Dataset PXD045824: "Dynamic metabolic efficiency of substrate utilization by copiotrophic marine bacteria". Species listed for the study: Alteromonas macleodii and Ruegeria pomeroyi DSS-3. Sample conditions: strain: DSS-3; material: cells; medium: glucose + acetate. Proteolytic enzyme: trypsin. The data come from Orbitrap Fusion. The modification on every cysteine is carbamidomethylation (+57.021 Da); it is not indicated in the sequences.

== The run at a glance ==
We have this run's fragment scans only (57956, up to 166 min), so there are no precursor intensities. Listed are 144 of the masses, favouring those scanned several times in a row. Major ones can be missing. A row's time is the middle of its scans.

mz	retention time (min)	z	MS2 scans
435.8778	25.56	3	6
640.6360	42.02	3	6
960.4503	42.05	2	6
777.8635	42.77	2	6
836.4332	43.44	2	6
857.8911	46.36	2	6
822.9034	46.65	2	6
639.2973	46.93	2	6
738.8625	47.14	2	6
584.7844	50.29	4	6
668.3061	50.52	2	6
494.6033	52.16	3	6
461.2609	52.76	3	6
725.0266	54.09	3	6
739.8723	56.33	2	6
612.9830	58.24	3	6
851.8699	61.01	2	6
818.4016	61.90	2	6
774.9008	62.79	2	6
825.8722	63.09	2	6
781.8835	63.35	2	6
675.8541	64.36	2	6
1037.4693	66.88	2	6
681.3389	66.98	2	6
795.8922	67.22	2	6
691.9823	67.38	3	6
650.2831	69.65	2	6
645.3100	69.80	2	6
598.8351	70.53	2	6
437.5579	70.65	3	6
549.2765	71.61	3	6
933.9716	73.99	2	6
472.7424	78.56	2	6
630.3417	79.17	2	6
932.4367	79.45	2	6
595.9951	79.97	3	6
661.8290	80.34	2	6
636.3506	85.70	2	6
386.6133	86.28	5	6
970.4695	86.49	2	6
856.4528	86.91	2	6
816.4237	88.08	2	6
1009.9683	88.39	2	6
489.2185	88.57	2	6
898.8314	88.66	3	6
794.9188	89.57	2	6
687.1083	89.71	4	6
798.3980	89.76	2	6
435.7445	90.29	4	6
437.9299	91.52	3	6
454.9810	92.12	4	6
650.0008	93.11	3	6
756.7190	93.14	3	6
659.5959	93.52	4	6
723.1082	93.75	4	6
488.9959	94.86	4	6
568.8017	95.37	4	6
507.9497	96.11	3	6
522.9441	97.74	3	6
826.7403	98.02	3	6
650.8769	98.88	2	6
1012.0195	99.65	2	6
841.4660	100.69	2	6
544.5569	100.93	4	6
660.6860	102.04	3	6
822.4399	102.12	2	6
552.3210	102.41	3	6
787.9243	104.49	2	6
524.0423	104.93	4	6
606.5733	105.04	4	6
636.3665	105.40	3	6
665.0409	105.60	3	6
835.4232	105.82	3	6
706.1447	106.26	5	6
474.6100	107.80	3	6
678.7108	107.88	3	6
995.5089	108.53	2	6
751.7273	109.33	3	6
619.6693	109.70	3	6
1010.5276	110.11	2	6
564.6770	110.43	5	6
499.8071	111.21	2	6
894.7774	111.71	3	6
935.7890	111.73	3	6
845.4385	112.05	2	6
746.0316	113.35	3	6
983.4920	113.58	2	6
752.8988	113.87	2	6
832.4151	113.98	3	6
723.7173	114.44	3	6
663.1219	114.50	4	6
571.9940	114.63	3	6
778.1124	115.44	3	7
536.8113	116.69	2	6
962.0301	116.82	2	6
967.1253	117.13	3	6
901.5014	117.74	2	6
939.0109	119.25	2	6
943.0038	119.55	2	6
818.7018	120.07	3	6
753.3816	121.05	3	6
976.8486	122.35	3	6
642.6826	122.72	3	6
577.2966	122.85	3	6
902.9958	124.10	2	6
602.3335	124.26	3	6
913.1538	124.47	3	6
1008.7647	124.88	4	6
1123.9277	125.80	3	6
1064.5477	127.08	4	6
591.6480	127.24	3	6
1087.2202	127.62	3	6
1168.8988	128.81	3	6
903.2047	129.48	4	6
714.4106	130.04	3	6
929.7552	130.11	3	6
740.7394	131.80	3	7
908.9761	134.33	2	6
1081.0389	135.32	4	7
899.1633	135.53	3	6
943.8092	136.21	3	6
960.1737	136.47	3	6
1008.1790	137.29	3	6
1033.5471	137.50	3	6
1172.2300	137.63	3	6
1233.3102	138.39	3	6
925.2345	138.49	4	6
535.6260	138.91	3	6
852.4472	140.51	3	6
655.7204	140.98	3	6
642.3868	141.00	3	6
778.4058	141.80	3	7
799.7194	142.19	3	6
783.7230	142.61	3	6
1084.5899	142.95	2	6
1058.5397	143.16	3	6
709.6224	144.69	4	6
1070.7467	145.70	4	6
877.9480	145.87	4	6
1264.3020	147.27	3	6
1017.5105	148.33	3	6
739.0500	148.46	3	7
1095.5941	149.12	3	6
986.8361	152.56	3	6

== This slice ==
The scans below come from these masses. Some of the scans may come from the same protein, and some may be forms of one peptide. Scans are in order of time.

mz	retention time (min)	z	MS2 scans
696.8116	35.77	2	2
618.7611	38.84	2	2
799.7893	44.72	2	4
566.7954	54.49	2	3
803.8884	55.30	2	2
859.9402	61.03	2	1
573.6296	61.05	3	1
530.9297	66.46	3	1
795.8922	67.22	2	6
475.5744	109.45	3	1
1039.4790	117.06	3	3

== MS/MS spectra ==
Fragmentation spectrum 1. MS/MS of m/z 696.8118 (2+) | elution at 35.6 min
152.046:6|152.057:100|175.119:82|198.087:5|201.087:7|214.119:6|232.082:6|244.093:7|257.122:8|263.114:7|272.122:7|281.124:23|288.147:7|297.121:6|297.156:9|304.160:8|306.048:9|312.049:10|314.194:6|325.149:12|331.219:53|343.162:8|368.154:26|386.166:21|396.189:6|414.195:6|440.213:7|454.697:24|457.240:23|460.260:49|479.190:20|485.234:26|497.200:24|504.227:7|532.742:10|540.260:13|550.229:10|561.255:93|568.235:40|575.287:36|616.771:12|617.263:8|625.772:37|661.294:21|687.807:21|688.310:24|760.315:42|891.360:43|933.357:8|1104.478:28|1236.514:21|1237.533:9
Sequences that fit:
1. AAEGGVMSDDERR | 0.99
Peak assignments: y10 2+ 561.255; y1 175.119; y2 331.219; y3 460.260; y7-NH3 891.360; y6-NH3 760.315; y11 2+ 625.772; y4 575.287; y10-NH3 1104.478; b6 485.234; b5-H2O 368.154; y7 2+ 454.697; prec-H2O 2+ M+1 688.310; a6 457.240; y12 2+ 661.294; b5 386.166; prec-H2O 2+ 687.807; y11-H2O 2+ 616.771; y9 2+ 532.742; b10 933.357; int(EGGV) 343.162; y11-NH3 2+ 617.263; y8 2+ 504.227; int(AE) 201.087; int(EGG) 244.093; b3 272.122; int(GGV) 214.119; y2-NH3 314.194

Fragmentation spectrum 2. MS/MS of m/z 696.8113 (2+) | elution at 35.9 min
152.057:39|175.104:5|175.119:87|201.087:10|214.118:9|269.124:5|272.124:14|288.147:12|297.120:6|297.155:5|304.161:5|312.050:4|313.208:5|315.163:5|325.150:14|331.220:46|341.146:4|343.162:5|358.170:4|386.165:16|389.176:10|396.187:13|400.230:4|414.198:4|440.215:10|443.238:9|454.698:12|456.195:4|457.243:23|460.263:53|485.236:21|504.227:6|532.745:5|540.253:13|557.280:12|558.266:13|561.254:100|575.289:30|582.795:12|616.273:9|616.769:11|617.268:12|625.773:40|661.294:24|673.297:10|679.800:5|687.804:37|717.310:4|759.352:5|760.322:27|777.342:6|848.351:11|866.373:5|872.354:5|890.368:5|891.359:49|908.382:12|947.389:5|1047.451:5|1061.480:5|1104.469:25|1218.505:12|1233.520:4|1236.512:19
Same precursor as scan 1 and at about the same time. Recurring here: that scan's y3, y4, y7 2+, y8 2+, y9 2+, y10 2+, y11 2+ and y12 2+.
Sequences that fit:
1. AAEGGVMSDDERR | 0.99
Peak assignments: y10 2+ 561.254; y1 175.119; y3 460.263; y7-NH3 891.359; y2 331.220; y11 2+ 625.773; prec-H2O 2+ 687.804; y4 575.289; y6-NH3 760.322; y10-NH3 1104.469; y12 2+ 661.294; a6 457.243; b6 485.236; b5 386.165; b3 272.124; y4-NH3 558.266; y7 2+ 454.698; b12 1218.505; y7 908.382; y11-NH3 2+ 617.268; y4-H2O 557.280; y11-H2O 2+ 616.769; y6 2+ 389.176; int(AE) 201.087; y5-NH3 673.297; int(GGV) 214.118; y3-NH3 443.238; b7 616.273; y6 777.342; y8 2+ 504.227; y9 2+ 532.745; y9-NH3 1047.451; y7-H2O 890.368; int(EGGV) 343.162; y2-H2O 313.208; a5 358.170; y11-NH3 1233.520

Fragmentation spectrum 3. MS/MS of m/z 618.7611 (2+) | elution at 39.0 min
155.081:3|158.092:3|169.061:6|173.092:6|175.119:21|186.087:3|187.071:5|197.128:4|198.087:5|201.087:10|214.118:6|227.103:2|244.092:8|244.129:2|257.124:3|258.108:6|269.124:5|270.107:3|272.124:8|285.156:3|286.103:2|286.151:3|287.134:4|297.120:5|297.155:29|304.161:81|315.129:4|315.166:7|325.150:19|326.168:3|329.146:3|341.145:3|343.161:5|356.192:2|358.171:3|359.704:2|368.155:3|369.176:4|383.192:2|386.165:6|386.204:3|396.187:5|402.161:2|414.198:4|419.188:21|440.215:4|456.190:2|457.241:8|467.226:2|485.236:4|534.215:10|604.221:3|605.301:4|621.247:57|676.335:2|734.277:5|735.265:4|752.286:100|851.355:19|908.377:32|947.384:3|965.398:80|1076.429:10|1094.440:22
Relative to scan 2, the neutral mass is about 156.10 Da lighter. Shared peaks include scan 2's b3, b5, b6 and y1. Moved by the same mass: scan 2's y3 to 304.161 (y2 here), y4 to 419.188 (y3 here), y6 to 621.247 (y5 here), y7 to 752.286 (y6 here).
Sequences that fit:
1. AAEGGVMSDDER | 0.99
Peak assignments: y6 752.286; y2 304.161; y9 965.398; y5 621.247; y8 908.377; y10 1094.440; y1 175.119; y3 419.188; y7 851.355; y4 534.215; int(AE) 201.087; y10-H2O 1076.429; int(EGG) 244.092; b3 272.124; a6 457.241; int(GGV) 214.118; int(EG-H2O) 169.061; int(AEG) 258.108; b5 386.165; int(AE-CO) 173.092; int(EG) 187.071; int(EGGV) 343.161; y6-H2O 734.277; int(AEGG) 315.129; y6-NH3 735.265; b6 485.236; y2-NH3 287.134; y1-NH3 158.092; y5-NH3 604.221; a5 358.171; b4 329.146; y9-H2O 947.384; b5-H2O 368.155; y2-H2O 286.151; a3 244.129; b6-H2O 467.226; y3-NH3 402.161

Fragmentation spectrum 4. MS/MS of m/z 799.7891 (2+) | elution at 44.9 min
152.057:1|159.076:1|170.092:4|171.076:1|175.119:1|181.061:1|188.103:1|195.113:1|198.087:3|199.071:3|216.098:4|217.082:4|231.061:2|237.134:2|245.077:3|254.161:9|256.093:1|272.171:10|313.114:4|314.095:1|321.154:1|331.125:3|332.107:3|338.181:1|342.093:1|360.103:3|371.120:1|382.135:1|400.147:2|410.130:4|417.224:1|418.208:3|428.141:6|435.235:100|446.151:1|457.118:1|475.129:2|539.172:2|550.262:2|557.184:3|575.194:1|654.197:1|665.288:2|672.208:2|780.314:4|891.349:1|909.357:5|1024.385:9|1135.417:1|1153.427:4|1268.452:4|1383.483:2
Sequences that fit:
1. GGTDDEDEDDDPRY | 0.99
Peak assignments: y3 435.235; int(PR) 254.161; y8 1024.385; b5-H2O 428.141; y7 909.357; y6 780.314; b4-H2O 313.114; y10 1268.452; y9 1153.427; int(TD) 217.082; b3 216.098; y3-NH3 418.208; b3-H2O 198.087; int(DE) 245.077; int(TD-H2O) 199.071; b6-H2O 557.184; b4 331.125; int(TDD) 332.107; int(DDE) 360.103; y11 1383.483; y5 665.288; int(DD) 231.061; b7-H2O 672.208; y4 550.262; int(DDED) 475.129; y2-NH3 321.154; b5 446.151; y9-H2O 1135.417; int(DDE-H2O) 342.093; y2 338.181; a3 188.103; y3-H2O 417.224; b6 575.194; int(GT) 159.076; y7-H2O 891.349

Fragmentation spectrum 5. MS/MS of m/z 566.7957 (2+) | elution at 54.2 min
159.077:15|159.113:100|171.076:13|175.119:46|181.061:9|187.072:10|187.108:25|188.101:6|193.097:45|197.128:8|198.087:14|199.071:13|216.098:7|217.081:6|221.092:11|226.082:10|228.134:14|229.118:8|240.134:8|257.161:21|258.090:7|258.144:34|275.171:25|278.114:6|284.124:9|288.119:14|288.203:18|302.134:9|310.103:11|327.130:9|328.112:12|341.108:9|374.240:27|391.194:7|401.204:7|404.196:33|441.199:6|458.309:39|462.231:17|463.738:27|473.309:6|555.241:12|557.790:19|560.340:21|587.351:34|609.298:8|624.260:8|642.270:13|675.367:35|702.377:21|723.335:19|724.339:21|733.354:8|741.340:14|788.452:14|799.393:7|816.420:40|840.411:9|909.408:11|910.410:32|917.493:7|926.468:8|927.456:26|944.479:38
Sequences that fit:
1. QSELDSVVQK | 0.99
Peak assignments: y6 675.367; y2-NH3 258.144; y3 374.240; y2 275.171; y5 560.340; y2-H2O 257.161; prec-H2O 2+ 557.790; b2-H2O 198.087; y7 788.452; b7-H2O 741.340; b2-NH3 199.071; b6-H2O 642.270; b3-NH3 328.112; b5-H2O 555.241; b3-H2O 327.130; int(DSV-H2O) 284.124; int(DSV) 302.134; b8-H2O 840.411; b2 216.098; y8 917.493; int(DSVV) 401.204; y4 473.309; a2 188.101; b4-NH3 441.199
Apparently also in the isolation window: SVQNDEGLIR, charge 2, m/z 565.79; its peaks: y1 175.119; b2 187.108; y2 288.203; y4 458.309; y5 587.351; y6 702.377; y7 816.420; y8 944.479

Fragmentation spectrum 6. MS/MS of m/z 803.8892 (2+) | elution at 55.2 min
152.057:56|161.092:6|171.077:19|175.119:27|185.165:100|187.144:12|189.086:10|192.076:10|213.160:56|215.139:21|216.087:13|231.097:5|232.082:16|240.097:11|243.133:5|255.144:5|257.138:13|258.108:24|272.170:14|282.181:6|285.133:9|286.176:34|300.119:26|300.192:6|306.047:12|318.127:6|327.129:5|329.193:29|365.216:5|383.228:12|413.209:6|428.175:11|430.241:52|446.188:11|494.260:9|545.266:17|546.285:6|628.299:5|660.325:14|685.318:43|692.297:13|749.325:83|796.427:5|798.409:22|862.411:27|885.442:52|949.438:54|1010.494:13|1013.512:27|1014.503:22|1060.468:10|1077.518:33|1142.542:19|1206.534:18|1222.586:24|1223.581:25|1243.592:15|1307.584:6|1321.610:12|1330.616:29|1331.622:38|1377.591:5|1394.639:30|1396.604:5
Sequences that fit:
1. LVSTEQSLGM[+15.9949]DTGPR | 0.99
Peak assignments: a2 185.165; y7 749.325; b2 213.160; y9 949.438; y9-CH4SO 885.442; y4 430.241; y13-CH4SO M+1 1331.622; y10 1077.518; y13 1394.639; y13-CH4SO 1330.616; y3 329.193; y1 175.119; y8 862.411; int(STE-H2O) 300.119; int(EQ) 258.108; y8-CH4SO 798.409; int(ST-H2O) 171.077; y11-CH4SO 1142.542; y11 1206.534; y5 545.266; y12-CH4SO 1243.592; y2 272.170; y6 692.297; b4-H2O 383.228; int(EQ-H2O) 240.097; int(STEQ) 446.188; int(ST) 189.086; y10-NH3 1060.468; b3-H2O 282.181; int(STE) 318.127; y12 1307.584; int(ST-CO) 161.092; y4-NH3 413.209; b3 300.192; int(TE) 231.097; y2-NH3 255.144; y13-NH3 1377.591

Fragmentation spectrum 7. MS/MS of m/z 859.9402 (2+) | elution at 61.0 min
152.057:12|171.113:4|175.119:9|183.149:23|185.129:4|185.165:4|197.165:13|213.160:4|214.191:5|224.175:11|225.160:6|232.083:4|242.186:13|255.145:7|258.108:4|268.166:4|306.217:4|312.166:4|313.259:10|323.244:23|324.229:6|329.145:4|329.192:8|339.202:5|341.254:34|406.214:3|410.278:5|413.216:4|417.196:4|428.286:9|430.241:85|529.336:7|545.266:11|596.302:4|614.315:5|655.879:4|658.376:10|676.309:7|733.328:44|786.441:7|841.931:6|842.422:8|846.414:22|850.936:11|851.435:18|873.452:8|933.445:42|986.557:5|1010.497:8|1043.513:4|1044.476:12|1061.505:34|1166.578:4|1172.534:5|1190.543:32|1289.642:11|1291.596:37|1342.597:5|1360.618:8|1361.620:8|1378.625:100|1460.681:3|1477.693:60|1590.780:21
Against scan 6, this peptide measures about 112.10 Da heavier. The peaks in common include that scan's y1, y3, y4 and y5.
Sequences that fit:
1. KLVSTEQSLGMDTGPR | 0.99
Peak assignments: y13 1378.625; y4 430.241; y14 1477.693; y7 733.328; y9 933.445; y12 1291.596; y10 1061.505; b3 341.254; y11 1190.543; b3-H2O 323.244; y8 846.414; y15 1590.780; prec-H2O 2+ M+1 851.435; b2 242.186; y10-NH3 1044.476; prec-H2O 2+ 850.936; b12 1289.642; y5 545.266; b2-H2O 224.175; a3 313.259; b6 658.376; y1 175.119; b4 428.286; y13-H2O M+1 1361.620; y13-H2O 1360.618; y3 329.192; b5 529.336; y6 676.309; b7 786.441; y2-NH3 255.145; b2-NH3 225.160; b3-NH3 324.229; b4-H2O 410.278; y11-H2O 1172.534; a2 214.191; b9 986.557; y3-NH3 312.166; int(EQ) 258.108; int(LV-CO) 185.165; int(LG) 171.113; int(LV) 213.160; y4-NH3 413.216; int(VSTE) 417.196

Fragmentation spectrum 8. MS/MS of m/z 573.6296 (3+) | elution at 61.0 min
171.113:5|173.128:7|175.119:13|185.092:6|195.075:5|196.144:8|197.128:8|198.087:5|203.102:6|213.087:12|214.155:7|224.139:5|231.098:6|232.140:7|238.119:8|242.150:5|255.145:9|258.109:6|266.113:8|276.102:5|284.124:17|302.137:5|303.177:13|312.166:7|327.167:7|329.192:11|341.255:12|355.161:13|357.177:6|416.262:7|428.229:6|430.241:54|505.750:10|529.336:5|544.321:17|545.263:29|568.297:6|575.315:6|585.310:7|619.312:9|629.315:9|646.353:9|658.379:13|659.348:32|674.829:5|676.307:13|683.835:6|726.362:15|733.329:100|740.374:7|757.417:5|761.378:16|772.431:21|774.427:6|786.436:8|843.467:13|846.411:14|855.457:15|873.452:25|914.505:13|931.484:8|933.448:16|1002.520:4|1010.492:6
The same neutral mass as scan 7, in a different charge state and at about the same time. The peaks in common include scan 7's y1, y3, y4, y5, y6, y7, y8 and y9.
Sequences that fit:
1. KLVSTEQSLGMDTGPR | 0.99
Peak assignments: y7 733.329; y4 430.241; y5 545.263; y9 933.448; b8-H2O 855.457; y8 846.411; y6 676.307; y1 175.119; b6 658.379; b3 341.255; y3 329.192; y2-NH3 255.145; b7 786.436; y3-NH3 312.166; b8-H2O 2+ 428.229; int(EQ) 258.109; b5 529.336; int(LG) 171.113
Apparently also in the isolation window: ETAALDQIAGR, charge 2, m/z 572.80; its peaks: b2 231.098; y2 232.140; b3 302.137; y3 303.177; y4 416.262; y5 544.321; y6 659.348; y7 772.431; y8 843.467; y9 914.505

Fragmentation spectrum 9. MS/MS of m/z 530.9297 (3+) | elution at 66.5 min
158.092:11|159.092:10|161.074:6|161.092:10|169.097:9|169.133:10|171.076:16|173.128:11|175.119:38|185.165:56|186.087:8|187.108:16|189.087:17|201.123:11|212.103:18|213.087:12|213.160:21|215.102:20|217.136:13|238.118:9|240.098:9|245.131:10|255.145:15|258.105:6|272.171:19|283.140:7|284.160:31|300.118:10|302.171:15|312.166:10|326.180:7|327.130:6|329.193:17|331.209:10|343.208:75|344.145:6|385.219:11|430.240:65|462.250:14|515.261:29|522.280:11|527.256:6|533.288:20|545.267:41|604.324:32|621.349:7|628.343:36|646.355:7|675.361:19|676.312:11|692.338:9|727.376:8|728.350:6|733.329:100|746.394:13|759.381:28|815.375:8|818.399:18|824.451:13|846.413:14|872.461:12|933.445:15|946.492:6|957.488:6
Compared with scan 6, the neutral mass is about 16.00 Da lighter. Shared peaks include scan 6's b2, y1, y2, y3, y4 and y5. Shifted by that mass: that scan's y6 to 676.312, y7 to 733.329, y8 to 846.413, y9 to 933.445.
Sequences that fit:
1. LVSTEQSLGMDTGPR | 0.99
Peak assignments: y7 733.329; y4 430.240; a2 185.165; y5 545.267; y1 175.119; b2 213.160; y2 272.171; y3 329.193; y2-NH3 255.145; y9 933.445; y8 846.413; y6 676.312; y1-NH3 158.092; y3-NH3 312.166; b7-NH3 728.350; y5-H2O 527.256
Apparently also in the isolation window: RLDHVWATPDISNAGHSSR, charge 4, m/z 530.52; its peaks: b3 385.219; b4 522.280; b5 621.349; y8 815.375

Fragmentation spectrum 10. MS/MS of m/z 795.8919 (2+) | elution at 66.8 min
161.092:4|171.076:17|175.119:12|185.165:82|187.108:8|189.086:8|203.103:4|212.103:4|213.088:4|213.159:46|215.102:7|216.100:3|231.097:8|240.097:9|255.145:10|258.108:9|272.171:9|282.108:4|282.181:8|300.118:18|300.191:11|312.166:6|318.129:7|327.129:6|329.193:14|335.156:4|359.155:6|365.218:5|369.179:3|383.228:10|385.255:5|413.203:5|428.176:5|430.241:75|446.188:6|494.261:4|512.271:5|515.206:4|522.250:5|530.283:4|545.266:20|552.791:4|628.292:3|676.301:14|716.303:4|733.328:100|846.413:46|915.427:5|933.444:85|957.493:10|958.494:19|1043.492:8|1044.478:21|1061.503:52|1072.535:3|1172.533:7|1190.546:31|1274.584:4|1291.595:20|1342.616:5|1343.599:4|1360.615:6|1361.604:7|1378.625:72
The same neutral mass as scan 9, in a different charge state and at about the same time. Shared peaks include that scan's y2, y3, y4, y5, y6, y7, y8 and y9.
Sequences that fit:
1. LVSTEQSLGMDTGPR | 0.99
Peak assignments: y7 733.328; y9 933.444; a2 185.165; y4 430.241; y13 1378.625; y10 1061.503; b2 213.159; y8 846.413; y11 1190.546; y10-NH3 1044.478; y12 1291.595; y5 545.266; int(STE-H2O) 300.118; int(ST-H2O) 171.076; y3 329.193; y6 676.301; y1 175.119; b3 300.191; y2-NH3 255.145; b4-H2O 383.228; int(EQ-H2O) 240.097; y2 272.171; int(EQ) 258.108; int(VS) 187.108; int(ST) 189.086; y10-H2O 1043.492; int(TE) 231.097; b3-H2O 282.181; y13-NH3 1361.604; int(STE) 318.129; y11-H2O 1172.533; y3-NH3 312.166; int(STEQ) 446.188; y13-H2O 1360.615; int(TEQ) 359.155; y9-H2O 915.427; y10-H2O 2+ 522.250; b5-H2O 512.271; int(TE-H2O) 213.088; int(ST-CO) 161.092; y7-NH3 716.303; int(TE-CO) 203.103; b5 530.283

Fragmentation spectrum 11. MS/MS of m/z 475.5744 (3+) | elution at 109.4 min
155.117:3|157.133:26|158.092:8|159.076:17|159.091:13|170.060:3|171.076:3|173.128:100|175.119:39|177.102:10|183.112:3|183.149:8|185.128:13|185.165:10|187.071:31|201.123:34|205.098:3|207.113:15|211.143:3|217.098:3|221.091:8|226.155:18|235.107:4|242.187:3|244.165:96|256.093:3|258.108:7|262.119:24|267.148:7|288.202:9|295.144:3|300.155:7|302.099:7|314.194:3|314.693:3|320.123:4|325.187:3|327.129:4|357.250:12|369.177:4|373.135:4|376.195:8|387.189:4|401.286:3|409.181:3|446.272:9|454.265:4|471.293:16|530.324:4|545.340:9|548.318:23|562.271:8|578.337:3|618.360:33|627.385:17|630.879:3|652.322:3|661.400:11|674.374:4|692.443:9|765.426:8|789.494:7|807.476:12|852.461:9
Sequences that fit:
1. SIADADSFFNLPK | 0.99
Peak assignments: a2 173.128; y2 244.165; b2 201.123; y5 618.360; int(AD) 187.071; int(IA-CO) 157.133; int(FN) 262.119; y2-H2O 226.155; int(AD-CO) 159.076; y4 471.293; int(SF-CO) 207.113; int(IA) 185.128; y3 357.250; y7 852.461; y6 765.426; int(LP-CO) 183.149; int(ADA) 258.108; int(IAD) 300.155; int(DAD) 302.099; int(FF-CO) 267.148; b4 387.189; y4-NH3 454.265; int(ADAD) 373.135; b4-H2O 369.177; int(SF) 235.107; int(LP) 211.143; int(SF-H2O) 217.098; b2-H2O 183.112; int(NLP) 325.187; int(FF) 295.144

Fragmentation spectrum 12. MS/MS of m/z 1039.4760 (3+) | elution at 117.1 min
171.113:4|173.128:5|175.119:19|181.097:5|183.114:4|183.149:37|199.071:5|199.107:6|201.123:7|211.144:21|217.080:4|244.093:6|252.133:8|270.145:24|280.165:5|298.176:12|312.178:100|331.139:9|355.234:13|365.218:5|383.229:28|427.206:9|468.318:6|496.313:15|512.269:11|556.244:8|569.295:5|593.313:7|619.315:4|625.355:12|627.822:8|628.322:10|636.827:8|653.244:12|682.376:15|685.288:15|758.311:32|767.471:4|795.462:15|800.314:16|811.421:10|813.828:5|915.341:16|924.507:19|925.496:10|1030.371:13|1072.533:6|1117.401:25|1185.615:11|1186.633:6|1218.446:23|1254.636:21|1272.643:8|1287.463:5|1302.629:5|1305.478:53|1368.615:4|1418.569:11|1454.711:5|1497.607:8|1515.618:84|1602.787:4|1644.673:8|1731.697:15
Sequences that fit:
1. IPTAIEGLENFSLSEPISTSDDDEEDHR | 0.95
Peak assignments: y2 312.178; y13 1515.618; y11 1305.478; a2 183.149; y13 2+ 758.311; b4 383.229; y9 1117.401; int(PTA) 270.145; y10 1218.446; b2 211.144; b12-H2O 1254.636; b9 924.507; y1 175.119; y6 800.314; y7 915.341; y5 685.288; b7 682.376; b5 496.313; b8 795.462; y15 1731.697; y8 1030.371; a4 355.234; int(PIS) 298.176; b6 625.355; y11 2+ 653.244; int(PTAIE) 512.269; b11 1185.615; y12 1418.569; y3 427.206; y13-H2O 1497.607; b12 1272.643; int(PTA-H2O) 252.133; y4 556.244; y14 1644.673; int(SL) 201.123; a5 468.318; int(PT) 199.107; int(EN) 244.093; y14-H2O 2+ 813.828; int(SE-H2O) 199.071; int(PT-H2O) 181.097; int(PIS-H2O) 280.165; b4-H2O 365.218; y11-H2O 1287.463; int(PTAIEG) 569.295; int(SL-CO) 173.128; int(SE) 217.080; int(GL) 171.113; int(SL-H2O) 183.114

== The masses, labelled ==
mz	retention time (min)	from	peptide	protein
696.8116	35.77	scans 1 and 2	AAEGGVMSDDERR	Cytoplasmic protein (Q5LMJ7)
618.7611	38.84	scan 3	AAEGGVMSDDER	Cytoplasmic protein (Q5LMJ7)
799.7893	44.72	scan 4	GGTDDEDEDDDPRY	Cytoplasmic protein (Q5LMJ7)
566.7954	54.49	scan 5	QSELDSVVQK	Cytoplasmic protein (Q5LMJ7)
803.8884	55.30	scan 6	LVSTEQSLGM[+15.9949]DTGPR	Cytoplasmic protein (Q5LMJ7)
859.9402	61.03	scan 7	KLVSTEQSLGMDTGPR	Cytoplasmic protein (Q5LMJ7)
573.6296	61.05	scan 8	KLVSTEQSLGMDTGPR	Cytoplasmic protein (Q5LMJ7)
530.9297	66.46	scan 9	LVSTEQSLGMDTGPR	Cytoplasmic protein (Q5LMJ7)
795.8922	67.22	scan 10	LVSTEQSLGMDTGPR	Cytoplasmic protein (Q5LMJ7)
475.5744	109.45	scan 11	SIADADSFFNLPK	Cytoplasmic protein (Q5LMJ7)
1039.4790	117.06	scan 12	IPTAIEGLENFSLSEPISTSDDDEEDHR	Cytoplasmic protein (Q5LMJ7)

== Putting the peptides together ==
- Scans 1, 2, 3, 4, 5, 6, 7, 8, 9, 10, 11 and 12: 8 peptides of Cytoplasmic protein (SPO3566, Q5LMJ7). These scans cover residues 160-169 and 175-258 of its 258 residues.